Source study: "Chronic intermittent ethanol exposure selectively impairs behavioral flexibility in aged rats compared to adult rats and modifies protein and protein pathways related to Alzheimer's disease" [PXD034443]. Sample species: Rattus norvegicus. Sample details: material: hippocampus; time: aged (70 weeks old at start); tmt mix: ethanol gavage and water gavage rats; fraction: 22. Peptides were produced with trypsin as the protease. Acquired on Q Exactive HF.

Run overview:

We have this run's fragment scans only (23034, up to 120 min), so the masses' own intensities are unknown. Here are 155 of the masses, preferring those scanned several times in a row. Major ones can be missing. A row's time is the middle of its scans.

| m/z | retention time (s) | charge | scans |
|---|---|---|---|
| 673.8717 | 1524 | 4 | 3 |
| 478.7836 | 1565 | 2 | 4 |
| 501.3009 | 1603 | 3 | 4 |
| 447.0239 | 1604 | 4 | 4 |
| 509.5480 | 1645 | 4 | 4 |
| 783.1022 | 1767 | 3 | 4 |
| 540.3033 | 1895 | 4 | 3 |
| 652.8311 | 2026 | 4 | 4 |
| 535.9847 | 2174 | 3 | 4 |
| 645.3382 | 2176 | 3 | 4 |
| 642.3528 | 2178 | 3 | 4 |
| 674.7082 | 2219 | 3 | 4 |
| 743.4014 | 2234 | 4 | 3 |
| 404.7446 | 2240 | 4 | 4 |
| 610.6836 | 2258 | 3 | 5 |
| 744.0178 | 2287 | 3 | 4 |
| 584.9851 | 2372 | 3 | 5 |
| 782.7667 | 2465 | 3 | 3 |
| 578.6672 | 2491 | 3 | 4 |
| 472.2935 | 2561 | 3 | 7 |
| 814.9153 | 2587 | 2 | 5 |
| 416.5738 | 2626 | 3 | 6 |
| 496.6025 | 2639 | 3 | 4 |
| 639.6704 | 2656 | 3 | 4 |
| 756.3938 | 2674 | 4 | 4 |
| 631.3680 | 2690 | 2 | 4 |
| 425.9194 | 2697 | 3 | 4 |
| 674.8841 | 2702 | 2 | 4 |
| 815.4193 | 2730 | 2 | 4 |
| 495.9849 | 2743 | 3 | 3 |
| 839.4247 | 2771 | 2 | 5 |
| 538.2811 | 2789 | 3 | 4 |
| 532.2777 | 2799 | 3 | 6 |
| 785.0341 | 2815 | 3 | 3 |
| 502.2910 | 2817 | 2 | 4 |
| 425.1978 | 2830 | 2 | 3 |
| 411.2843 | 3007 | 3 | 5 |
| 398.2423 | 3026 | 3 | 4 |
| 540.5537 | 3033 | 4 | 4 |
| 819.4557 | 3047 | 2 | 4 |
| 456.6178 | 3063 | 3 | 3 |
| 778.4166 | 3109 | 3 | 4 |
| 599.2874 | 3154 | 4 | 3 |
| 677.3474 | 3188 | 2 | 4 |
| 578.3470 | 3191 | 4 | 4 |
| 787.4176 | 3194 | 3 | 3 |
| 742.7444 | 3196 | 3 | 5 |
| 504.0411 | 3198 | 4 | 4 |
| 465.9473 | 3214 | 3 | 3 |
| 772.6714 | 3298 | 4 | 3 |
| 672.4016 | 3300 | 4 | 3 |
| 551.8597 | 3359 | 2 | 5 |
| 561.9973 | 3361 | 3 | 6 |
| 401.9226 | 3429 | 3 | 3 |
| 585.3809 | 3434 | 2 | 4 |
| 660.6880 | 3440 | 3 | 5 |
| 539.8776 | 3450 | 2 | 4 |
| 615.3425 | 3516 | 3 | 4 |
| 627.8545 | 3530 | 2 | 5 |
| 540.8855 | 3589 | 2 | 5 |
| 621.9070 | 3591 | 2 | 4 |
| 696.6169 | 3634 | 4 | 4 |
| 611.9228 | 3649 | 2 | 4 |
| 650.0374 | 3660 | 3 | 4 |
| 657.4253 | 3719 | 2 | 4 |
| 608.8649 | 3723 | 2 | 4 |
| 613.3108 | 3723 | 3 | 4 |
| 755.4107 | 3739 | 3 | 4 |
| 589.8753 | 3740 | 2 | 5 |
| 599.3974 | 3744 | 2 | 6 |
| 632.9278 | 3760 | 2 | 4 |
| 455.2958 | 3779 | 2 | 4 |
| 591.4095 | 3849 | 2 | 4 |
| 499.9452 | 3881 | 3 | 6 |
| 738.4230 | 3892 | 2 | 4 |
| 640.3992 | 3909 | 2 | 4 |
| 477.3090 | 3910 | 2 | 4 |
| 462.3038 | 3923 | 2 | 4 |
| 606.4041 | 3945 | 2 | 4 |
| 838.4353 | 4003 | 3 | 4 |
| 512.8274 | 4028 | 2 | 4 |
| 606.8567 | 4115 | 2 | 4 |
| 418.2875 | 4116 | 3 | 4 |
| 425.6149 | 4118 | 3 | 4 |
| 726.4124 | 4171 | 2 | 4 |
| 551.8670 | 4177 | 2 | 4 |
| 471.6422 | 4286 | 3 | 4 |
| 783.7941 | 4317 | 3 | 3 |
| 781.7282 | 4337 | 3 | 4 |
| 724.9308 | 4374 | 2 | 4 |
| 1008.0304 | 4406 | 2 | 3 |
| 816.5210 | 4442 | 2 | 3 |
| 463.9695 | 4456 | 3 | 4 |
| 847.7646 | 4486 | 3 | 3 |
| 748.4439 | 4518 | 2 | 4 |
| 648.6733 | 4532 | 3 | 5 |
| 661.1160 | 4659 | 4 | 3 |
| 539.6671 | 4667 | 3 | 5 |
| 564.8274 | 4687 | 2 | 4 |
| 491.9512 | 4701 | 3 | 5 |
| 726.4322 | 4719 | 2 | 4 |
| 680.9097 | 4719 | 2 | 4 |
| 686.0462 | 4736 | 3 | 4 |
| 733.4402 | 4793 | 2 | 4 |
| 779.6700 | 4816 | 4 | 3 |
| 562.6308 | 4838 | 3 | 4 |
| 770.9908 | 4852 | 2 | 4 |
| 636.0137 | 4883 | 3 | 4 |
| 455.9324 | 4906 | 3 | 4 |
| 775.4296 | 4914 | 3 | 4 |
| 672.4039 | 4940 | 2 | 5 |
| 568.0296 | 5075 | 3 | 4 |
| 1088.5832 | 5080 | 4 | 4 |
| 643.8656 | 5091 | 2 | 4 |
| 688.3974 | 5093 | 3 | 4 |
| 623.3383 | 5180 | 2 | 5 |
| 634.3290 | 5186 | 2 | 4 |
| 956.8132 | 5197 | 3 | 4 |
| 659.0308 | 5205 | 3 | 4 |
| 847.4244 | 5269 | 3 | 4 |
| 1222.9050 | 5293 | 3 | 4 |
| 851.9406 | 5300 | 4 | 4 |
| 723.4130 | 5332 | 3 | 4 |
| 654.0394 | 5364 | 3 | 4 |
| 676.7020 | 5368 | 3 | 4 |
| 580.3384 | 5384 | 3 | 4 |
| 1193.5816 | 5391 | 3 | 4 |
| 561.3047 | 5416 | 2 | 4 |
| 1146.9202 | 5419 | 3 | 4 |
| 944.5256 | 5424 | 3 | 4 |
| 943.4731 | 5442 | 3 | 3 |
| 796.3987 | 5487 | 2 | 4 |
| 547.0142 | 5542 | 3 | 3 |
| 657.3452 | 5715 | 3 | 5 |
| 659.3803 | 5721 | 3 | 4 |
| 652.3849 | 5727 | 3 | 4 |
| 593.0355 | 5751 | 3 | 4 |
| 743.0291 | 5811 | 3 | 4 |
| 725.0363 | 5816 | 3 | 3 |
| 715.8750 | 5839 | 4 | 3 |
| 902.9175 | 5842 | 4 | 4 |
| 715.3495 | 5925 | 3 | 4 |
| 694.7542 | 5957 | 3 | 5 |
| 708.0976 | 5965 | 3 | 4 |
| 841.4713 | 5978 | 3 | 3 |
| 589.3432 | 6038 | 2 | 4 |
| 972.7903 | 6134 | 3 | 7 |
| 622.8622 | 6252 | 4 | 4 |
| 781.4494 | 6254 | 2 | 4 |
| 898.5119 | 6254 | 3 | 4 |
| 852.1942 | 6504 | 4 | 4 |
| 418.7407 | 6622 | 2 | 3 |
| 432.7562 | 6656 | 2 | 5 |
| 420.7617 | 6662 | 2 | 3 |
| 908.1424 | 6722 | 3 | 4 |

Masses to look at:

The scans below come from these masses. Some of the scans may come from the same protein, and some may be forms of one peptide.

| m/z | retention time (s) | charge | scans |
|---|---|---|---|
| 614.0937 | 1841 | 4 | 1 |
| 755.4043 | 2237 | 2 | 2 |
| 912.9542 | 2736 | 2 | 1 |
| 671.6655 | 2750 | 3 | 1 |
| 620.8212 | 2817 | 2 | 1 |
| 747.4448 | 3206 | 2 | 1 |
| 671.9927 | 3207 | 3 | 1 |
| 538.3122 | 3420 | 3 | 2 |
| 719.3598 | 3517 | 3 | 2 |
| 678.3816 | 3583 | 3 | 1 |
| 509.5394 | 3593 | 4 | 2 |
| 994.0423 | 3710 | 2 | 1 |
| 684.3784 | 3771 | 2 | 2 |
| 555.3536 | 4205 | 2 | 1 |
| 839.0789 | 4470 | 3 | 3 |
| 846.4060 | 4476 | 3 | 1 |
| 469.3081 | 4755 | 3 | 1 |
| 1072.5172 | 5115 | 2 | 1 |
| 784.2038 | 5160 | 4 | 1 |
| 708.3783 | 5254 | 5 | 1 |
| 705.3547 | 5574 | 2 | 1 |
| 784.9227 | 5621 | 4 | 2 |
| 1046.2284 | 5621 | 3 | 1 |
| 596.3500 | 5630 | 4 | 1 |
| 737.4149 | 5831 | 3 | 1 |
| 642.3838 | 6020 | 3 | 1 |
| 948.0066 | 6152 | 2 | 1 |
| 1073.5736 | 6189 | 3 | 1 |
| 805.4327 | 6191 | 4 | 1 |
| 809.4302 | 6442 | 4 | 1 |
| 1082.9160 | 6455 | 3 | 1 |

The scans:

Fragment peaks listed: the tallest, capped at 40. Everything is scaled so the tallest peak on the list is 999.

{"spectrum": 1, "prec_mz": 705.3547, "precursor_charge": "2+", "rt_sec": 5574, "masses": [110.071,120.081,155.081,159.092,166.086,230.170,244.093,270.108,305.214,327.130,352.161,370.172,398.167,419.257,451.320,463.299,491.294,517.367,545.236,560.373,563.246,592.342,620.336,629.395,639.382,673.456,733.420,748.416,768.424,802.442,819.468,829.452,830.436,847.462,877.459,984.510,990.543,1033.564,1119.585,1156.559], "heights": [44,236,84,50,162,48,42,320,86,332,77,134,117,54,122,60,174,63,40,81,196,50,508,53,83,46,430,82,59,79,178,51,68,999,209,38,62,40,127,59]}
Interpretation: [TMTpro]-WELNPGDGAF
Confidence: 99%
Source protein: Threonine--tRNA ligase 1, cytoplasmic (Tars1, Q5XHY5)
Peak identities: 120.081 = F immonium, 155.081 = PG internal, 159.092 = W immonium, 166.086 = y1, 244.093 = DGA internal, 270.108 = PGD internal, 305.214 = whole tag, 327.130 = PGDG internal, 398.167 = PGDGA internal, 463.299 = a1, 491.294 = b1, 545.236 = y6-H2O, 563.246 = y6, 592.342 = a2, 620.336 = b2, 733.420 = b3, 819.468 = a4, 829.452 = b4-H2O, 830.436 = b4-NH3, 847.462 = b4, 984.510 = b6-NH3, 1156.559 = b8-NH3

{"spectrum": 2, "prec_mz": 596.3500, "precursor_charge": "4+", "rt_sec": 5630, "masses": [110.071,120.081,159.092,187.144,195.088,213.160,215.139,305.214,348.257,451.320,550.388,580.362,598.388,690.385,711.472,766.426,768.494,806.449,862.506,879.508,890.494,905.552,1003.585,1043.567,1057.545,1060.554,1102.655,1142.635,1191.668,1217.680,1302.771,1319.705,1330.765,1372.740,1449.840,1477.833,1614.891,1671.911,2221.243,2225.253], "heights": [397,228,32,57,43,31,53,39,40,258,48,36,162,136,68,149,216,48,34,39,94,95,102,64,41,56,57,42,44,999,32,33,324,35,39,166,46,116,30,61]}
Interpretation: [TMTpro]-RNDSIIVDIFHGLFK[TMTpro]
Confidence: 99%
Source protein: Ubiquitin carboxyl-terminal hydrolase 15 (Usp15, Q9R085)
Peak identities: 110.071 = H immonium, 120.081 = F immonium, 195.088 = HG internal, 213.160 = IV internal, 305.214 = whole tag, 451.320 = y1, 598.388 = y2, 690.385 = b3, 711.472 = y3, 768.494 = y4, 862.506 = a5, 890.494 = b5, 905.552 = y5, 1003.585 = b6, 1102.655 = b7, 1217.680 = b8, 1302.771 = a9, 1330.765 = b9, 1449.840 = a10, 1477.833 = b10, 1614.891 = b11, 1671.911 = b12

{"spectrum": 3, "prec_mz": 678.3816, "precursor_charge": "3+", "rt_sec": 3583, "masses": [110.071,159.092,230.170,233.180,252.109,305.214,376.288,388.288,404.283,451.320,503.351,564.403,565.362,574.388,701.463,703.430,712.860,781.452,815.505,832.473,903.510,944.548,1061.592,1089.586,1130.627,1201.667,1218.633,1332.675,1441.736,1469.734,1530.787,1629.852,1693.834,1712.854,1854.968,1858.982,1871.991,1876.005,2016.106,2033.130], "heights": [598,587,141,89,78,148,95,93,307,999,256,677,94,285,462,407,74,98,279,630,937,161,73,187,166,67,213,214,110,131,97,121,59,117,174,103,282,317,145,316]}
Interpretation: [TMTpro]-VVAEEAWENHLK[TMTpro]
Confidence: 99%
Source protein: Ubiquitin carboxyl-terminal hydrolase 15 (Usp15, Q9R085)
Peak identities: 110.071 = H immonium, 159.092 = W immonium, 252.109 = NH internal, 305.214 = whole tag, 376.288 = a1, 404.283 = b1, 451.320 = y1, 503.351 = b2, 564.403 = y2, 574.388 = b3, 701.463 = y3, 703.430 = b4, 815.505 = y4, 832.473 = b5, 903.510 = b6, 944.548 = y5, 1061.592 = a7, 1089.586 = b7, 1130.627 = y6, 1201.667 = y7, 1218.633 = b8, 1332.675 = b9, 1441.736 = y9-H2O, 1469.734 = b10, 1530.787 = y10, 1629.852 = y11, 2033.130 = precursor

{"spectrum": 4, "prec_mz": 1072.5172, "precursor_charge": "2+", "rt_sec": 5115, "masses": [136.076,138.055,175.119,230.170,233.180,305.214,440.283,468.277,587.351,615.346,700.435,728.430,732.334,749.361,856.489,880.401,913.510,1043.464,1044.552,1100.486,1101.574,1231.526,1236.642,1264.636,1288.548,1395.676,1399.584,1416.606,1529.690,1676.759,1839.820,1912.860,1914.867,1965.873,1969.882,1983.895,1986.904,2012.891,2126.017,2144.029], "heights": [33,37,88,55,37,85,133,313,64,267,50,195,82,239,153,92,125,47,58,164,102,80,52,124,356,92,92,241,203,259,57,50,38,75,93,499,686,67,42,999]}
Interpretation: [TMTpro]-YFLQGMGYMPSASMTR
Confidence: 99%
Source protein: Isoform 4 of Protein NDRG4 (Ndrg4, Q9Z2L9-4) (or a close relative)
Peak identities: 136.076 = Y immonium, 175.119 = y1, 305.214 = whole tag, 440.283 = a1, 468.277 = b1, 587.351 = a2, 615.346 = b2, 700.435 = a3, 728.430 = b3, 732.334 = y7-NH3, 749.361 = y7, 856.489 = b4, 880.401 = y8, 913.510 = b5, 1043.464 = y9, 1044.552 = b6, 1100.486 = y10, 1101.574 = b7, 1231.526 = y11, 1236.642 = a8, 1264.636 = b8, 1288.548 = y12, 1395.676 = b9, 1399.584 = y13-NH3, 1416.606 = y13, 1529.690 = y14, 1676.759 = y15, 2144.029 = precursor

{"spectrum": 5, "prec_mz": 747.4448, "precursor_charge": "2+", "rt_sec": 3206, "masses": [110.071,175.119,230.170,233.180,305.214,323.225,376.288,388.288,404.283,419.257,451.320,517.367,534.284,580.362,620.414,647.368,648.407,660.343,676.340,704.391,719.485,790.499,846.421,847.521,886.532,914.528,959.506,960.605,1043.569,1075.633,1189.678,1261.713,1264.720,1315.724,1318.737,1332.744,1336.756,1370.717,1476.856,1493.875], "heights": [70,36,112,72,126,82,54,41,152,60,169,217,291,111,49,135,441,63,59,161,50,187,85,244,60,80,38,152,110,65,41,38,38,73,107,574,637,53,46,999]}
Interpretation: [TMTpro]-NDLGPIEK[TMTpro]
Confidence: 99%
Source protein: Calcium uptake protein 2, mitochondrial (Micu2, F1LMJ8)
Peak identities: 305.214 = whole tag, 419.257 = b1, 451.320 = y1, 534.284 = b2, 580.362 = y2, 647.368 = b3, 704.391 = b4, 790.499 = y4, 847.521 = y5, 886.532 = a6, 914.528 = b6, 960.605 = y6, 1043.569 = b7, 1075.633 = y7, 1493.875 = precursor

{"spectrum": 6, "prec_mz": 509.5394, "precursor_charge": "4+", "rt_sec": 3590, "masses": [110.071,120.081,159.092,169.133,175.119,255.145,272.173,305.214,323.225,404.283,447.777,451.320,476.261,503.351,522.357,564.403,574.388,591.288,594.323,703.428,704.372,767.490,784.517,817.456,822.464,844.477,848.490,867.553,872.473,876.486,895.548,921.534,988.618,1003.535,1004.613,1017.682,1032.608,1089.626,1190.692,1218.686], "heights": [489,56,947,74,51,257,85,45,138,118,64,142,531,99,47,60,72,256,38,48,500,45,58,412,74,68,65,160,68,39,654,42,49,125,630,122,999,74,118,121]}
Interpretation: [TMTpro]-VVAEEAWENHLK[TMTpro] selected as M+2
Confidence: 75%
Source protein: Ubiquitin carboxyl-terminal hydrolase 15 (Usp15, Q9R085), if the peptide is right
Peak identities: 110.071 = H immonium, 159.092 = W immonium, 305.214 = whole tag, 404.283 = b1, 451.320 = y1, 503.351 = b2, 564.403 = y2, 574.388 = b3, 703.428 = b4

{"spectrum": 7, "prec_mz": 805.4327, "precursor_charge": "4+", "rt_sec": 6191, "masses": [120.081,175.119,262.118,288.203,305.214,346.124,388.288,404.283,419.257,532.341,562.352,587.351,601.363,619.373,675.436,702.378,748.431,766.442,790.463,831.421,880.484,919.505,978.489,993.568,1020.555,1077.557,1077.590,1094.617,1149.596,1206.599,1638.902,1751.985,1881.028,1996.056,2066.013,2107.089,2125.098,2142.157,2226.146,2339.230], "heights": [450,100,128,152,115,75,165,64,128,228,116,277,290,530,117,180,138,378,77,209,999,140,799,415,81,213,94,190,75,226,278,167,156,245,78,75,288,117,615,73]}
Interpretation: [TMTpro]-NLSFNITEDELK[TMTpro]EVFEDAVEIR
Confidence: 99%
Source protein: Nucleolin (Ncl, P13383)
Peak identities: 120.081 = F immonium, 175.119 = y1, 262.118 = FN internal, 288.203 = y2, 305.214 = whole tag, 346.124 = TED internal, 419.257 = b1, 532.341 = b2, 562.352 = K[TMTpro]E internal, 587.351 = y5, 601.363 = b3-H2O, 619.373 = b3, 675.436 = ELK[TMTpro] internal, 702.378 = y6, 748.431 = b4-H2O, 766.442 = b4, 790.463 = DELK[TMTpro] internal, 831.421 = y7, 880.484 = b5, 978.489 = y8, 993.568 = b6, 1077.557 = y9, 1077.590 = b7-NH3, 1094.617 = b7, 1206.599 = y10, 1638.902 = y11, 1751.985 = y12, 1881.028 = y13, 1996.056 = y14, 2107.089 = y15-H2O, 2125.098 = y15, 2142.157 = b13, 2226.146 = y16, 2339.230 = y17

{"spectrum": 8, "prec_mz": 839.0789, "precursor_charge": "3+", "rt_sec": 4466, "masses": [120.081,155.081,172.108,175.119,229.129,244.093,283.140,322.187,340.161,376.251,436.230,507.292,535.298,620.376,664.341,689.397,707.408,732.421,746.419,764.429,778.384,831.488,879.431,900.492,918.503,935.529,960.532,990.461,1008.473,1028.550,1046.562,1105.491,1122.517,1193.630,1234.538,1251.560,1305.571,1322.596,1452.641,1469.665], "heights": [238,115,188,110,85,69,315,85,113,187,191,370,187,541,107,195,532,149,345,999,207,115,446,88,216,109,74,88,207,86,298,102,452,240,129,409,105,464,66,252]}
Interpretation: [TMTpro]-AMLSGPGQFAENETNEVNFR
Confidence: 99%
Source protein: Elongin-C (Eloc, P83941)
Peak identities: 120.081 = F immonium, 155.081 = GP internal, 175.119 = y1, 244.093 = EN internal, 283.140 = PGQ internal, 322.187 = y2, 340.161 = GPGQ internal, 376.251 = b1, 436.230 = y3, 507.292 = b2, 535.298 = y4, 620.376 = b3, 664.341 = y5, 689.397 = b4-H2O, 707.408 = b4, 746.419 = b5-H2O, 764.429 = b5, 778.384 = y6, 879.431 = y7, 900.492 = b7-H2O, 918.503 = b7, 990.461 = y8-H2O, 1008.473 = y8, 1028.550 = b8-H2O, 1046.562 = b8, 1105.491 = y9-NH3, 1122.517 = y9, 1193.630 = b9, 1234.538 = y10-NH3, 1251.560 = y10, 1305.571 = y11-NH3, 1322.596 = y11, 1452.641 = y12-NH3, 1469.665 = y12

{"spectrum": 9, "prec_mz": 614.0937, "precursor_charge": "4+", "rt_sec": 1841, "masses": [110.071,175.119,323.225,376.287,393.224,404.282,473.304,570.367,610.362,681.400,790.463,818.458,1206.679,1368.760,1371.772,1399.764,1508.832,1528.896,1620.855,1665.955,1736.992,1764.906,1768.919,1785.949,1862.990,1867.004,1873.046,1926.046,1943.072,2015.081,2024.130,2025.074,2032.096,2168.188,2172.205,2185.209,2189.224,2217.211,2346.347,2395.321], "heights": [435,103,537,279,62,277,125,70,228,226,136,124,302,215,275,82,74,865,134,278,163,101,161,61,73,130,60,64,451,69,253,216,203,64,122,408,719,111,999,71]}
Interpretation: unassigned

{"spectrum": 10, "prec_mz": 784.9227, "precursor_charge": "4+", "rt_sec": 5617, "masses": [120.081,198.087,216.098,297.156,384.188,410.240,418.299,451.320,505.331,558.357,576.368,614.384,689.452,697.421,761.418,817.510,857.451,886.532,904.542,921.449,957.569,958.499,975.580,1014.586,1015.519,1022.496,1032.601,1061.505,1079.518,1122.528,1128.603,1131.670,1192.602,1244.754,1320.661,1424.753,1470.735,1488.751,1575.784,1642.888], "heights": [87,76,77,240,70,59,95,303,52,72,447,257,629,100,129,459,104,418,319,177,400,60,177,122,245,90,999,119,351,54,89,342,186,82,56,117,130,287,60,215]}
Interpretation: [TMTpro]-ISALQSAGVIVSMSPAQLGTC[Carbamidomethyl]M[Oxidation]YK[TMTpro]
Confidence: 99%
Source protein: Succinate--CoA ligase [ADP/GDP-forming] subunit alpha, mitochondrial (Suclg1, P13086)
Peak identities: 198.087 = QS-H2O internal, 216.098 = QS internal, 297.156 = PAQ internal, 384.188 = SPAQ internal, 410.240 = PAQL internal, 418.299 = b1, 451.320 = y1, 505.331 = b2, 558.357 = b3-H2O, 576.368 = b3, 614.384 = y2, 689.452 = b4, 697.421 = y3-CH4SO, 761.418 = y3, 817.510 = b5, 857.451 = y4-CH4SO, 886.532 = b6-H2O, 904.542 = b6, 921.449 = y4, 957.569 = b7-H2O, 958.499 = y5-CH4SO, 975.580 = b7, 1014.586 = b8-H2O, 1015.519 = y6-CH4SO, 1022.496 = y5, 1032.601 = b8, 1061.505 = y6-H2O, 1079.518 = y6, 1128.603 = y7-CH4SO, 1131.670 = b9, 1192.602 = y7, 1244.754 = b10, 1320.661 = y8, 1424.753 = y10-CH4SO, 1470.735 = y10-H2O, 1488.751 = y10, 1575.784 = y11

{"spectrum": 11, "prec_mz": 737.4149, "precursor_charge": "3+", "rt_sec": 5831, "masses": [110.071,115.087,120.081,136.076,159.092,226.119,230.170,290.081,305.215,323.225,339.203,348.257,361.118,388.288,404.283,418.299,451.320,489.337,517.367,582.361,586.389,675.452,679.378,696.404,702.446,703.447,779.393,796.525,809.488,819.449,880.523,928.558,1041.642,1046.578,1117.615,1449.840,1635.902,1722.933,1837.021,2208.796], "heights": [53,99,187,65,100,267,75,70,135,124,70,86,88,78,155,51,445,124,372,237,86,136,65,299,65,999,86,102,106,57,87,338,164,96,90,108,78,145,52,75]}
Interpretation: [TMTpro]-VLWPQLC[Carbamidomethyl]EALNMK[TMTpro]
Confidence: 99%
Source protein: Signal transducer and activator of transcription 5A (Stat5a, Q62771) (or a close relative)
Peak identities: 159.092 = W immonium, 226.119 = PQ internal, 290.081 = C[Carbamidomethyl]E internal, 305.215 = whole tag, 339.203 = PQL internal, 361.118 = C[Carbamidomethyl]EA internal, 404.283 = b1, 451.320 = y1, 517.367 = b2, 582.361 = y2, 675.452 = a3, 679.378 = y3-NH3, 696.404 = y3, 703.447 = b3, 809.488 = y4, 880.523 = y5, 928.558 = b5, 1041.642 = b6

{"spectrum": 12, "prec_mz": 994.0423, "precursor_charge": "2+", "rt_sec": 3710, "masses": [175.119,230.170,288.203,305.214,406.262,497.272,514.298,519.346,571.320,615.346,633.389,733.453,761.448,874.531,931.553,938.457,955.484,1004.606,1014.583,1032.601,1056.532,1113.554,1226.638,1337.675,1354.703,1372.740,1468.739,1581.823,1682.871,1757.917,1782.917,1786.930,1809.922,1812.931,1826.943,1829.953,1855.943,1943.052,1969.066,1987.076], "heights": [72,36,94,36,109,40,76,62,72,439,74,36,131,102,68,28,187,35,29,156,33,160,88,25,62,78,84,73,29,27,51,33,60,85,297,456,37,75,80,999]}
Interpretation: [TMTpro]-TLNQLGTPQDTPELR
Confidence: 99%
Source protein: Syntaxin-7 (Stx7, O70257)
Peak identities: 175.119 = y1, 288.203 = y2, 305.214 = whole tag, 406.262 = b1, 497.272 = y4-NH3, 514.298 = y4, 519.346 = b2, 615.346 = y5, 633.389 = b3, 733.453 = a4, 761.448 = b4, 874.531 = b5, 931.553 = b6, 938.457 = y8-NH3, 955.484 = y8, 1004.606 = a7, 1014.583 = b7-H2O, 1032.601 = b7, 1056.532 = y9, 1113.554 = y10, 1226.638 = y11, 1337.675 = y12-NH3, 1354.703 = y12, 1372.740 = b10, 1468.739 = y13, 1581.823 = y14, 1987.076 = precursor

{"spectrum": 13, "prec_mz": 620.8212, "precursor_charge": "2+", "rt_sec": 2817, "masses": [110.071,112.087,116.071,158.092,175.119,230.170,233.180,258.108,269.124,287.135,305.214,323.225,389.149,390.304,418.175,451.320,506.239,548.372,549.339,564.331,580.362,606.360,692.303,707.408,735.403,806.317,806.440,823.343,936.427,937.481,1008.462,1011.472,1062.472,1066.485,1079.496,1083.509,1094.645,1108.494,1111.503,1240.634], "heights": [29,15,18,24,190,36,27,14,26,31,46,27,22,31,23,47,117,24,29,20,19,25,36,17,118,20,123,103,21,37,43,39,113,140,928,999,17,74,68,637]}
Interpretation: [TMTpro]-IMGEAMER
Confidence: 99%
Source protein: Threonine--tRNA ligase 1, cytoplasmic (Tars1, Q5XHY5)
Peak identities: 112.087 = R-NH3 immonium, 158.092 = y1-NH3, 175.119 = y1, 258.108 = GEA internal, 287.135 = y2-NH3, 305.214 = whole tag, 389.149 = MGEA internal, 390.304 = a1, 418.175 = y3-NH3, 506.239 = y4, 549.339 = b2, 606.360 = b3, 692.303 = y6, 707.408 = a4, 735.403 = b4, 806.317 = y7-NH3, 806.440 = b5, 823.343 = y7, 937.481 = b6, 1240.634 = precursor

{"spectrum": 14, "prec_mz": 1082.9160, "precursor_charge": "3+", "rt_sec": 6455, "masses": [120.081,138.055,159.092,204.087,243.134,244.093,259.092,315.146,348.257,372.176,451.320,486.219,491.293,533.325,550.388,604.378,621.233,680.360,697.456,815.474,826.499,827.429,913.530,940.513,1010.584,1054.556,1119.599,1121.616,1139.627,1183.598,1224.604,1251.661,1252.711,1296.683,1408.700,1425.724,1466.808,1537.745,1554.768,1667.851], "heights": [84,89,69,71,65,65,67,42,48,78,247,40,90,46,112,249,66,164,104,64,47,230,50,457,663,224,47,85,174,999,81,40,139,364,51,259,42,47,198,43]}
Interpretation: [TMTpro]-EVM[Oxidation]FLNELEEILDVIEPSEFVK[TMTpro]
Confidence: 99%
Source protein: a variant or close relative of Serine/threonine-protein phosphatase 2A 56 kDa regulatory subunit (Ppp2r5d, A0A8I6A6K6)
Peak identities: 120.081 = F immonium, 243.134 = EL internal, 244.093 = NE internal, 259.092 = EE internal, 372.176 = ELE internal, 451.320 = y1, 486.219 = NELE internal, 533.325 = b2, 550.388 = y2, 680.360 = b3, 697.456 = y3, 826.499 = y4, 827.429 = b4, 913.530 = y5, 940.513 = b5, 1010.584 = y6, 1054.556 = b6, 1119.599 = b7-CH4SO, 1121.616 = y7-H2O, 1139.627 = y7, 1183.598 = b7, 1252.711 = y8, 1296.683 = b8, 1408.700 = b9-NH3, 1425.724 = b9, 1466.808 = y10, 1537.745 = b10-NH3, 1554.768 = b10, 1667.851 = b11

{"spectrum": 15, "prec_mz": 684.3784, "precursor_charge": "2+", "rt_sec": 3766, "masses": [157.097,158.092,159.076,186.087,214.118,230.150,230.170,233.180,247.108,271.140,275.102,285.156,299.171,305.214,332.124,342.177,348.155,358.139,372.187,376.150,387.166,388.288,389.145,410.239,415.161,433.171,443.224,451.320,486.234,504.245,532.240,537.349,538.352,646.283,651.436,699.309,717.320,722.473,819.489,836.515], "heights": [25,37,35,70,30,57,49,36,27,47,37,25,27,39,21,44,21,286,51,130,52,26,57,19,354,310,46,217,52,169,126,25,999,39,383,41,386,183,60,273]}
Interpretation: no peptide assigned

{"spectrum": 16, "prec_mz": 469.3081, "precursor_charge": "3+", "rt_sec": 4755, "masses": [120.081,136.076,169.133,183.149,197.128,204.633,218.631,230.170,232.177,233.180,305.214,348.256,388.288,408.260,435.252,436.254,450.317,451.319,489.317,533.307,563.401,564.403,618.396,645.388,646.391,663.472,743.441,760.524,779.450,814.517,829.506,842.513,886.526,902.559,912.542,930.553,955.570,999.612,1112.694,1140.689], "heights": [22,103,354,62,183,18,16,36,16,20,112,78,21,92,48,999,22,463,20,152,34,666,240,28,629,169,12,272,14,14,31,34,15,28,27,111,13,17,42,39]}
Interpretation: [TMTpro]-MPIPVIK[TMTpro]
Confidence: 99%
Source protein: Fumarate hydratase, mitochondrial (Fh, P14408)
Peak identities: 169.133 = PV-CO internal, 197.128 = PV internal, 305.214 = whole tag, 408.260 = a1, 436.254 = b1, 451.319 = y1, 533.307 = b2, 564.403 = y2, 618.396 = a3, 646.391 = b3, 663.472 = y3, 743.441 = b4, 760.524 = y4, 814.517 = a5, 842.513 = b5

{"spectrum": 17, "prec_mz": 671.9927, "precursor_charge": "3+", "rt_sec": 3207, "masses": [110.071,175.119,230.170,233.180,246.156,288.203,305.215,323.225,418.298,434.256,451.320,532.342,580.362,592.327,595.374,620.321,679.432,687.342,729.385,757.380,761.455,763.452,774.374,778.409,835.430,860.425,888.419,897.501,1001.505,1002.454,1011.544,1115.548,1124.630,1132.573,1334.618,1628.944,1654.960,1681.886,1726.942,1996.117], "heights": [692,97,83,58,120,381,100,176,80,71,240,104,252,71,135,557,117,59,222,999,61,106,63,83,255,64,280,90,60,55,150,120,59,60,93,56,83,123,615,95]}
Interpretation: [TMTpro]-INMN[Deamidated]GINNSSGM[Oxidation]VDAR
Confidence: 75%
Source protein: Ubiquitin-conjugating enzyme E2 variant 2 (Ube2v2, Q7M767), if the peptide is right
Peak identities: 175.119 = y1, 246.156 = y2, 305.215 = whole tag, 418.298 = b1, 532.342 = b2, 687.342 = y7-CH4SO, 774.374 = y8-CH4SO, 778.409 = b4, 835.430 = b5, 888.419 = y9-CH4SO, 1002.454 = y10-CH4SO, 1115.548 = y11-CH4SO

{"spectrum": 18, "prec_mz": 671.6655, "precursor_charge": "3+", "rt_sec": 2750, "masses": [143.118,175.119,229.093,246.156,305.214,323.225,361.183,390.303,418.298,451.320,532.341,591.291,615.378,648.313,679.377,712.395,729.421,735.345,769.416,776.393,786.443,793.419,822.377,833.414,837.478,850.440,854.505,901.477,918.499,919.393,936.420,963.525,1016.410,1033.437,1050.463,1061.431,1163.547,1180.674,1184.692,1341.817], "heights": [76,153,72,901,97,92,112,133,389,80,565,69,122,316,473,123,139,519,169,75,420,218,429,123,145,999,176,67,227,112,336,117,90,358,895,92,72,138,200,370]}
Interpretation: [TMTpro]-INM[Oxidation]NGINNSSGMVDAR
Confidence: 99%
Source protein: Ubiquitin-conjugating enzyme E2 variant 2 (Ube2v2, Q7M767)
Peak identities: 175.119 = y1, 229.093 = NN internal, 246.156 = y2, 305.214 = whole tag, 361.183 = y3, 390.303 = a1, 418.298 = b1, 532.341 = b2, 591.291 = y5, 615.378 = b3-CH4SO, 648.313 = y6, 679.377 = b3, 729.421 = b4-CH4SO, 735.345 = y7, 776.393 = b4-NH3, 786.443 = b5-CH4SO, 793.419 = b4, 822.377 = y8, 833.414 = b5-NH3, 850.440 = b5, 919.393 = y9-NH3, 936.420 = y9, 963.525 = b6, 1033.437 = y10-NH3, 1050.463 = y10, 1163.547 = y11

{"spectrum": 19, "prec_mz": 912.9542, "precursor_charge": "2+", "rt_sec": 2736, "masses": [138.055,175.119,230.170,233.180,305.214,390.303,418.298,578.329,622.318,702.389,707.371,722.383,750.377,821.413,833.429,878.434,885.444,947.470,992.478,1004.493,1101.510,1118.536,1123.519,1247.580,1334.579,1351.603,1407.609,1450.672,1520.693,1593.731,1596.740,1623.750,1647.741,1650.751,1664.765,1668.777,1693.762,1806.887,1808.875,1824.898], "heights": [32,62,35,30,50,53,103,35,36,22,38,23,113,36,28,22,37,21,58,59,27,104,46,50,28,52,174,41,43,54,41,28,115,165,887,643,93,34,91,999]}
Interpretation: [TMTpro]-LC[Carbamidomethyl]ENGNMNNVVTR
Confidence: 99%
Source protein: Ubiquitin carboxyl-terminal hydrolase 15 (Usp15, Q9R085)
Peak identities: 175.119 = y1, 305.214 = whole tag, 390.303 = a1, 418.298 = b1, 578.329 = b2, 702.389 = y6, 707.371 = b3, 821.413 = b4, 833.429 = y7, 878.434 = b5, 947.470 = y8, 992.478 = b6, 1004.493 = y9, 1101.510 = y10-NH3, 1118.536 = y10, 1123.519 = b7, 1247.580 = y11, 1334.579 = b9-NH3, 1351.603 = b9, 1407.609 = y12, 1450.672 = b10, 1824.898 = precursor

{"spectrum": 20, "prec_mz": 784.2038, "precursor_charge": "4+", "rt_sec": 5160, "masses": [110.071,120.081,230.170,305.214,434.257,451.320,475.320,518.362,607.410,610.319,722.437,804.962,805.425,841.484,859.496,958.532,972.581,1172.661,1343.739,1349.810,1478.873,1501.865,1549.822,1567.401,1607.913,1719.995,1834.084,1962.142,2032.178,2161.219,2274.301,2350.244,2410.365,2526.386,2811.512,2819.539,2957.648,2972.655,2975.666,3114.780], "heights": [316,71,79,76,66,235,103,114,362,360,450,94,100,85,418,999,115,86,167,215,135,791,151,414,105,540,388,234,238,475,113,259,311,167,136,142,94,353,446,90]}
Interpretation: [TMTpro]-EIEELK[TMTpro]QELIQAEIHN[Deamidated]GVK[TMTpro]
Confidence: 99%
Source protein: Aminoacyl tRNA synthetase complex-interacting multifunctional protein 1 (Aimp1, Q4G079)
Peak identities: 110.071 = H immonium, 305.214 = whole tag, 434.257 = b1, 451.320 = y1, 607.410 = y3, 722.437 = y4, 805.425 = b4, 859.496 = y5, 972.581 = y6, 1172.661 = y8, 1478.873 = b7, 1567.401 = precursor(2+), 1607.913 = b8, 1834.084 = b10, 1962.142 = b11

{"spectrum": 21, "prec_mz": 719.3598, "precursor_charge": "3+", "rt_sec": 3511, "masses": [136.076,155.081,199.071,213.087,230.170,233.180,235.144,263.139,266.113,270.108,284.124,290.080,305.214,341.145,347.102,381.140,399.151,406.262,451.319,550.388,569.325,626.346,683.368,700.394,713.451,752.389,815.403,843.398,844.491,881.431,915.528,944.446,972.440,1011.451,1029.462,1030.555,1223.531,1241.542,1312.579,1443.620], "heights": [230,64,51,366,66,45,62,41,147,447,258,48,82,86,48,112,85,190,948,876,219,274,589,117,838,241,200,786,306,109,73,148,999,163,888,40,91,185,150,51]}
Interpretation: [TMTpro]-TYGGC[Carbamidomethyl]EGPDAMYVK[TMTpro]
Confidence: 99%
Source protein: Elongin-C (Eloc, P83941)
Peak identities: 136.076 = Y immonium, 155.081 = GP internal, 213.087 = PD internal, 235.144 = YV-CO internal, 263.139 = YV internal, 266.113 = EGP-H2O internal, 270.108 = GPD internal, 284.124 = EGP internal, 290.080 = C[Carbamidomethyl]E internal, 305.214 = whole tag, 341.145 = GPDA internal, 347.102 = GC[Carbamidomethyl]E internal, 399.151 = EGPD internal, 406.262 = b1, 451.319 = y1, 550.388 = y2, 569.325 = b2, 626.346 = b3, 683.368 = b4, 713.451 = y3, 815.403 = a5, 843.398 = b5, 844.491 = y4, 915.528 = y5, 944.446 = a6, 972.440 = b6, 1011.451 = b7-H2O, 1029.462 = b7, 1030.555 = y6, 1223.531 = b9-H2O, 1241.542 = b9, 1312.579 = b10, 1443.620 = b11

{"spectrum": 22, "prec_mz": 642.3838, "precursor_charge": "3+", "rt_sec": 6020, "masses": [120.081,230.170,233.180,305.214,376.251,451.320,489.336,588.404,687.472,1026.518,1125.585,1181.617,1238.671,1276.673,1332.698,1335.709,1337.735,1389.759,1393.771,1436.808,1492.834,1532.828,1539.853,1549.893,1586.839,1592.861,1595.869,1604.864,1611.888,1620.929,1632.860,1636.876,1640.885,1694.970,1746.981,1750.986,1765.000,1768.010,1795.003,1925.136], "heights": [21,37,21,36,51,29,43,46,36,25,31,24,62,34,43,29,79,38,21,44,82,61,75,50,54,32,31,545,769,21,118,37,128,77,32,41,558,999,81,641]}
Interpretation: [TMTpro]-ALVVLVENFYK[TMTpro] with a sodium ion in place of a proton (+21.982 Da); the site is not settled
Confidence: 40%
Source protein: Protein S100-A16 (S100a16, A6J6N9), if the peptide is right
Peak identities: 120.081 = F immonium, 305.214 = whole tag, 376.251 = b1, 451.320 = y1, 489.336 = b2, 588.404 = b3, 687.472 = b4, 1026.518 = y5, 1125.585 = y6, 1238.671 = y7, 1337.735 = y8, 1436.808 = y9, 1549.893 = y10, 1925.136 = precursor

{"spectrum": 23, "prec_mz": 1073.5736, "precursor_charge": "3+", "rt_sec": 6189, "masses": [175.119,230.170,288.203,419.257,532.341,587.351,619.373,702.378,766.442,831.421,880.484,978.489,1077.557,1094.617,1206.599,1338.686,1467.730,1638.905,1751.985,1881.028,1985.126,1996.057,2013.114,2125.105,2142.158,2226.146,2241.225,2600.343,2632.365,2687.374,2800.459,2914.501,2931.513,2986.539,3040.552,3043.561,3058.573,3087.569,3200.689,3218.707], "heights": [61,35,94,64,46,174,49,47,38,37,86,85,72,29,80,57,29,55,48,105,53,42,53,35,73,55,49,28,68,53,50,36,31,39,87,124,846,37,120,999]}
Same neutral mass as scan 7, in a different charge state and at about the same time. The peaks in common include that scan's y9, y10, y11, y12, y13, y14, y15 and y16.
Interpretation: [TMTpro]-NLSFNITEDELK[TMTpro]EVFEDAVEIR
Confidence: 99%
Source protein: Nucleolin (Ncl, P13383)
Peak identities: 175.119 = y1, 288.203 = y2, 419.257 = b1, 532.341 = b2, 587.351 = y5, 619.373 = b3, 702.378 = y6, 766.442 = b4, 831.421 = y7, 880.484 = b5, 978.489 = y8, 1077.557 = y9, 1094.617 = b7, 1206.599 = y10, 1338.686 = b9, 1467.730 = b10, 1638.905 = y11, 1751.985 = y12, 1881.028 = y13, 1985.126 = a12, 1996.057 = y14, 2013.114 = b12, 2125.105 = y15, 2142.158 = b13, 2226.146 = y16, 2241.225 = b14, 2600.343 = y19, 2632.365 = b17, 2687.374 = y20, 2800.459 = y21, 2914.501 = b20-NH3, 2931.513 = b20, 3218.707 = precursor

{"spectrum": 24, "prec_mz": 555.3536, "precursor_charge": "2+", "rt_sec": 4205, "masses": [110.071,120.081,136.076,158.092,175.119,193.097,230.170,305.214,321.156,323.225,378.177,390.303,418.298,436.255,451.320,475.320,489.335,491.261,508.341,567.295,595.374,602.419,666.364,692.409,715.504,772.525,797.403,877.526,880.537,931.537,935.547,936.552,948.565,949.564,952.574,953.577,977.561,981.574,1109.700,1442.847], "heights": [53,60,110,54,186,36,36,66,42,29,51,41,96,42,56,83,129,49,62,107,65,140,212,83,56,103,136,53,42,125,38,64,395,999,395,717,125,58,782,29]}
Interpretation: [TMTpro]-LAILGYR
Confidence: 50%
Other contenders: [TMTpro]-IAILGYR [50%]
Source protein: ATP-binding cassette sub-family C member 3 (Abcc3, O88563) (or a close relative)
Peak identities, taking the likeliest candidate: 136.076 = Y immonium, 158.092 = y1-NH3, 175.119 = y1, 305.214 = whole tag, 321.156 = y2-NH3, 378.177 = y3-NH3, 390.303 = a1, 418.298 = b1, 489.335 = b2, 491.261 = y4-NH3, 602.419 = b3, 692.409 = y6, 715.504 = b4, 772.525 = b5, 1109.700 = precursor

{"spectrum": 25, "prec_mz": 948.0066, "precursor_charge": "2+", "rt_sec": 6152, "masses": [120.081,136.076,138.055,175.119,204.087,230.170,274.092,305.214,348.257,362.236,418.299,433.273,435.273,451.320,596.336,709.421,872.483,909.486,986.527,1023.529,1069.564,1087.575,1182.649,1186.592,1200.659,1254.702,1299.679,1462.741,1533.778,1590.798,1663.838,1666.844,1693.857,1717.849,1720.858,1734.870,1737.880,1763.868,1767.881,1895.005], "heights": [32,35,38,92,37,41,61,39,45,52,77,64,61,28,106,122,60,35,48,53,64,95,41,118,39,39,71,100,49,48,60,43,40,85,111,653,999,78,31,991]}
Interpretation: [TMTpro]-GAYIYNTLMEFIR
Confidence: 99%
Source protein: Threonine--tRNA ligase 1, cytoplasmic (Tars1, Q5XHY5)
Peak identities: 120.081 = F immonium, 136.076 = Y immonium, 175.119 = y1, 305.214 = whole tag, 362.236 = b1, 433.273 = b2, 435.273 = y3, 596.336 = b3, 709.421 = b4, 872.483 = b5, 909.486 = y7, 986.527 = b6, 1023.529 = y8, 1069.564 = b7-H2O, 1087.575 = b7, 1182.649 = b8-H2O, 1186.592 = y9, 1200.659 = b8, 1299.679 = y10, 1462.741 = y11, 1533.778 = y12, 1590.798 = b11-NH3, 1895.005 = precursor

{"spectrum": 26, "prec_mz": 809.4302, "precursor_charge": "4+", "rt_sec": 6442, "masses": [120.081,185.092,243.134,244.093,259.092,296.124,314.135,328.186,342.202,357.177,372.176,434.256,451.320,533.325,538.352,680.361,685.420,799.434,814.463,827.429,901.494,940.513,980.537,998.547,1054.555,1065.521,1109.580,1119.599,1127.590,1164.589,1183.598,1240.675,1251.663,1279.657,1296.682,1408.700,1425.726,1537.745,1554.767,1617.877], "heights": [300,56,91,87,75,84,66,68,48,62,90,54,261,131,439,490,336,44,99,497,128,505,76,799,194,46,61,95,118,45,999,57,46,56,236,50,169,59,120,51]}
Interpretation: [TMTpro]-EVM[Oxidation]FLNELEEILDVIEPSEFSK[TMTpro]
Confidence: 99%
Source protein: Serine/threonine-protein phosphatase 2A 56 kDa regulatory subunit (Ppp2r5d, A0A8I6A6K6)
Peak identities: 120.081 = F immonium, 185.092 = PS internal, 243.134 = EL internal, 244.093 = NE internal, 259.092 = EE internal, 296.124 = EPS-H2O internal, 314.135 = EPS internal, 328.186 = LDV internal, 342.202 = ILD internal, 357.177 = LNE internal, 372.176 = ELE internal, 434.256 = b1, 451.320 = y1, 533.325 = b2, 538.352 = y2, 680.361 = b3, 685.420 = y3, 799.434 = a4, 814.463 = y4, 827.429 = b4, 901.494 = y5, 940.513 = b5, 980.537 = y6-H2O, 998.547 = y6, 1054.555 = b6, 1109.580 = y7-H2O, 1119.599 = b7-CH4SO, 1127.590 = y7, 1183.598 = b7, 1240.675 = y8, 1279.657 = b8-NH3, 1296.682 = b8, 1408.700 = b9-NH3, 1425.726 = b9, 1537.745 = b10-NH3, 1554.767 = b10

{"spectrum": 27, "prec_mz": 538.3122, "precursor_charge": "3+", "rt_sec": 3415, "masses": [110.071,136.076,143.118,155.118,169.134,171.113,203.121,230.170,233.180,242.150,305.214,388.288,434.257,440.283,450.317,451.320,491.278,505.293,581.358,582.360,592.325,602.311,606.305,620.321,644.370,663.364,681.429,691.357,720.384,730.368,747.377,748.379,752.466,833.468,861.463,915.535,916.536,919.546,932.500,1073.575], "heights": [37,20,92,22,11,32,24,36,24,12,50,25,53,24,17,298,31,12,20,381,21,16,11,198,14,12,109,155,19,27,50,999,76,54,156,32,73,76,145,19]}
Interpretation: [TMTpro]-EGEAGIAVMK[TMTpro]
Confidence: 99%
Source protein: Enoyl-CoA delta isomerase 1, mitochondrial (Eci1, P23965)
Peak identities: 143.118 = GI-CO internal, 171.113 = GI internal, 242.150 = AGI internal, 305.214 = whole tag, 434.257 = b1, 451.320 = y1, 491.278 = b2, 582.360 = y2, 592.325 = a3, 602.311 = b3-H2O, 620.321 = b3, 663.364 = a4, 681.429 = y3, 691.357 = b4, 720.384 = a5, 730.368 = b5-H2O, 748.379 = b5, 752.466 = y4, 833.468 = a6, 861.463 = b6, 932.500 = b7

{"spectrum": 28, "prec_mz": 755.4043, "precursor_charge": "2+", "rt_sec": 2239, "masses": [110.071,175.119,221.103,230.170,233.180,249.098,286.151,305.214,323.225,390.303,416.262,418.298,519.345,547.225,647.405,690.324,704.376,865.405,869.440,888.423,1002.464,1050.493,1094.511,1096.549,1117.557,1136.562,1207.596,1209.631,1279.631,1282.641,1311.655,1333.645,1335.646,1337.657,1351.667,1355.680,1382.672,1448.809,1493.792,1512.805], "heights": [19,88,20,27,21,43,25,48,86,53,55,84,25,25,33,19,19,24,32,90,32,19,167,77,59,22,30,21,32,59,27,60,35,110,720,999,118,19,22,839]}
Interpretation: [TMTpro]-ITQC[Carbamidomethyl]SAEIQR
Confidence: 90%
Source protein: Syntaxin-7 (Stx7, O70257)
Peak identities: 175.119 = y1, 286.151 = y2-NH3, 305.214 = whole tag, 390.303 = a1, 416.262 = y3, 418.298 = b1, 519.345 = b2, 647.405 = b3

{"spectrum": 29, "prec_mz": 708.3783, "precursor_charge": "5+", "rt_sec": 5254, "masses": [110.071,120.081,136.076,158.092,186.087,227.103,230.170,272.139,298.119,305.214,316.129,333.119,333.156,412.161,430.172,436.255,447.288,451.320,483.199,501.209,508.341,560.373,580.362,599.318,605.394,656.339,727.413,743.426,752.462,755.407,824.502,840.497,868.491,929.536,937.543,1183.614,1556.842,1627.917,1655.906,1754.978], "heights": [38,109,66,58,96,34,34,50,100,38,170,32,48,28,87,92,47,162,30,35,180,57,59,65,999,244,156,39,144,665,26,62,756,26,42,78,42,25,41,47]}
Interpretation: [TMTpro]-AALAGGTTMIIDHVVPEPESSLTEAYEK[TMTpro]
Confidence: 90%
Source protein: Dihydropyrimidinase-related protein 3 (Dpysl3, Q62952)
Peak identities: 110.071 = H immonium, 136.076 = Y immonium, 305.214 = whole tag, 447.288 = b2, 451.320 = y1, 560.373 = b3, 580.362 = y2, 743.426 = y3, 929.536 = b8-H2O, 1556.842 = b13, 1627.917 = a14, 1655.906 = b14, 1754.978 = b15

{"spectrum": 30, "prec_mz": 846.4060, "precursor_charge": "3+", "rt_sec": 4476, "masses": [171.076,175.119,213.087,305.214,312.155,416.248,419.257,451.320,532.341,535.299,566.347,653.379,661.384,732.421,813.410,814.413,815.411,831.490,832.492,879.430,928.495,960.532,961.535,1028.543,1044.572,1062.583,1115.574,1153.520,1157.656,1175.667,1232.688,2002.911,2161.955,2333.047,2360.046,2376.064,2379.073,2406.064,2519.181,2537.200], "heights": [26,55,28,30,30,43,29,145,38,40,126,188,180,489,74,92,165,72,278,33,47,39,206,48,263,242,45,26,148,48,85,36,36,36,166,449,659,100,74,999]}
Interpretation: [TMTpro]-AMLSGPGQFAENETNEVNFR + a sodium ion in place of a proton (+21.982 Da) (site open)
Confidence: 40%
Source protein: Elongin-C (Eloc, P83941), if the peptide is right
Peak identities: 175.119 = y1, 305.214 = whole tag, 535.299 = y4, 879.430 = y7, 1028.543 = b8-H2O, 2002.911 = b16, 2161.955 = y19, 2537.200 = precursor

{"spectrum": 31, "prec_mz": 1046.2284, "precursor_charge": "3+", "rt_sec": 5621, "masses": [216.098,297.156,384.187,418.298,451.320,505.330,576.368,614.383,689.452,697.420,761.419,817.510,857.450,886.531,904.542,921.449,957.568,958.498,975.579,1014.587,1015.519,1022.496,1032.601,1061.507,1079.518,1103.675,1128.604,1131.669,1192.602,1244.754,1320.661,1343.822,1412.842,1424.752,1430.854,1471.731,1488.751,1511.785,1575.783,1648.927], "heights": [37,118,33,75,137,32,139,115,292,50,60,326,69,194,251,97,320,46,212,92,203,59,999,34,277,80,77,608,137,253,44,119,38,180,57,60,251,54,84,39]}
The same neutral mass as scan 10, in a different charge state and at about the same time. The peaks in common include scan 10's y3, y4, y5, y6, y7, y8, y10 and y11.
Interpretation: [TMTpro]-ISALQSAGVIVSMSPAQLGTC[Carbamidomethyl]M[Oxidation]YK[TMTpro]
Confidence: 99%
Source protein: Succinate--CoA ligase [ADP/GDP-forming] subunit alpha, mitochondrial (Suclg1, P13086)
Peak identities: 216.098 = QS internal, 297.156 = PAQ internal, 384.187 = SPAQ internal, 418.298 = b1, 451.320 = y1, 505.330 = b2, 576.368 = b3, 614.383 = y2, 689.452 = b4, 697.420 = y3-CH4SO, 761.419 = y3, 817.510 = b5, 857.450 = y4-CH4SO, 886.531 = b6-H2O, 904.542 = b6, 921.449 = y4, 957.568 = b7-H2O, 958.498 = y5-CH4SO, 975.579 = b7, 1014.587 = b8-H2O, 1015.519 = y6-CH4SO, 1022.496 = y5, 1032.601 = b8, 1061.507 = y6-H2O, 1079.518 = y6, 1103.675 = a9, 1128.604 = y7-CH4SO, 1131.669 = b9, 1192.602 = y7, 1244.754 = b10, 1320.661 = y8, 1343.822 = b11, 1412.842 = b12-H2O, 1424.752 = y10-CH4SO, 1430.854 = b12, 1471.731 = y10-NH3, 1488.751 = y10, 1511.785 = y11-CH4SO, 1575.783 = y11, 1648.927 = b14

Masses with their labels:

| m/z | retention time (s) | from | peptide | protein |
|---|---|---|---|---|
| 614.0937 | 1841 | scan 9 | unknown | - |
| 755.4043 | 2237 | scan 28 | [TMTpro]-ITQC[Carbamidomethyl]SAEIQR | Stx7 |
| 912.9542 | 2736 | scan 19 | [TMTpro]-LC[Carbamidomethyl]ENGNMNNVVTR | Usp15 |
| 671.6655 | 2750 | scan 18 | [TMTpro]-INM[Oxidation]NGINNSSGMVDAR | Ube2v2 |
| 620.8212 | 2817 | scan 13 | [TMTpro]-IMGEAMER | Tars1 |
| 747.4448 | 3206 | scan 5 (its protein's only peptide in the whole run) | [TMTpro]-NDLGPIEK[TMTpro] | Micu2 (rests on one peptide) |
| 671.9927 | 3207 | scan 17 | [TMTpro]-INMN[Deamidated]GINNSSGM[Oxidation]VDAR (uncertain) | Ube2v2, if the peptide is right |
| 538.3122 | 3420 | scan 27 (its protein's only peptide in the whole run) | [TMTpro]-EGEAGIAVMK[TMTpro] | Eci1 (rests on one peptide) |
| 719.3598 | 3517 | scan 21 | [TMTpro]-TYGGC[Carbamidomethyl]EGPDAMYVK[TMTpro] | Eloc |
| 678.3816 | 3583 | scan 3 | [TMTpro]-VVAEEAWENHLK[TMTpro] | Usp15 |
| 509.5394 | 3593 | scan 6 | [TMTpro]-VVAEEAWENHLK[TMTpro] selected as M+2 (uncertain) | Usp15, if the peptide is right |
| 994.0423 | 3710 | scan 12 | [TMTpro]-TLNQLGTPQDTPELR | Stx7 |
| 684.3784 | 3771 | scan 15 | unknown | - |
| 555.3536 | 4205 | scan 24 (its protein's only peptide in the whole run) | [TMTpro]-LAILGYR (I or L uncertain) | Abcc3 (or a close relative) (rests on one peptide) |
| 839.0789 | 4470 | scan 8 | [TMTpro]-AMLSGPGQFAENETNEVNFR | Eloc |
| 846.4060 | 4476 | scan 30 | [TMTpro]-AMLSGPGQFAENETNEVNFR and a sodium ion in place of a proton (+21.982 Da), position not fixed by the fragments (only a guess) | Eloc, if the peptide is right |
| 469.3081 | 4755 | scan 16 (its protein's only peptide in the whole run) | [TMTpro]-MPIPVIK[TMTpro] | Fh (rests on one peptide) |
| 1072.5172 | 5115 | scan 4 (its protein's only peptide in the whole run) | [TMTpro]-YFLQGMGYMPSASMTR | Ndrg4 (or a close relative) (rests on one peptide) |
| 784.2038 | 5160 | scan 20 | [TMTpro]-EIEELK[TMTpro]QELIQAEIHN[Deamidated]GVK[TMTpro] | Aimp1 |
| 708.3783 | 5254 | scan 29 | [TMTpro]-AALAGGTTMIIDHVVPEPESSLTEAYEK[TMTpro] | Dpysl3 |
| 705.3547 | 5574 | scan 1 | [TMTpro]-WELNPGDGAF | Tars1 |
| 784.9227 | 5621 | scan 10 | [TMTpro]-ISALQSAGVIVSMSPAQLGTC[Carbamidomethyl]M[Oxidation]YK[TMTpro] | Suclg1 |
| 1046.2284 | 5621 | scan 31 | [TMTpro]-ISALQSAGVIVSMSPAQLGTC[Carbamidomethyl]M[Oxidation]YK[TMTpro] | Suclg1 |
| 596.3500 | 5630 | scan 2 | [TMTpro]-RNDSIIVDIFHGLFK[TMTpro] | Usp15 |
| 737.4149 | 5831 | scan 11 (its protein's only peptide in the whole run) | [TMTpro]-VLWPQLC[Carbamidomethyl]EALNMK[TMTpro] | Stat5a (or a close relative) (rests on one peptide) |
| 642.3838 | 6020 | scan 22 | [TMTpro]-ALVVLVENFYK[TMTpro] and a sodium ion in place of a proton (+21.982 Da), position not fixed by the fragments (only a guess) | S100a16, if the peptide is right |
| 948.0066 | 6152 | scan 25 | [TMTpro]-GAYIYNTLMEFIR | Tars1 |
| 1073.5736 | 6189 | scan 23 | [TMTpro]-NLSFNITEDELK[TMTpro]EVFEDAVEIR | Ncl |
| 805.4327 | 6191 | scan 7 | [TMTpro]-NLSFNITEDELK[TMTpro]EVFEDAVEIR | Ncl |
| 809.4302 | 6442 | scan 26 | [TMTpro]-EVM[Oxidation]FLNELEEILDVIEPSEFSK[TMTpro] | Ppp2r5d |
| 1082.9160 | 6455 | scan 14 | [TMTpro]-EVM[Oxidation]FLNELEEILDVIEPSEFVK[TMTpro] | a variant or close relative of Ppp2r5d |

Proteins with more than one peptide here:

- Scans 1, 13 and 25: 3 peptides of Threonine--tRNA ligase 1, cytoplasmic (Tars1, Q5XHY5). These scans cover residues 132-139, 321-333 and 502-511 of its 695 residues.
- Scans 2, 3 and 19: 3 peptides of Ubiquitin carboxyl-terminal hydrolase 15 (Usp15, Q9R085). These scans cover residues 138-150 and 388-414 of its 952 residues. Scan 6 may belong here too.
- Scans 8 and 21: 2 peptides of Elongin-C (Eloc, P83941). These scans cover residues 7-20 and 44-63 of its 112 residues. Scan 30 may belong here too.
- Scans 12 and 28: 2 peptides of Syntaxin-7 (Stx7, O70257). These scans cover residues 25-49 of its 261 residues.
- Scans 14 and 26: 2 peptides of Serine/threonine-protein phosphatase 2A 56 kDa regulatory subunit (Ppp2r5d, A0A8I6A6K6) or of its close relatives.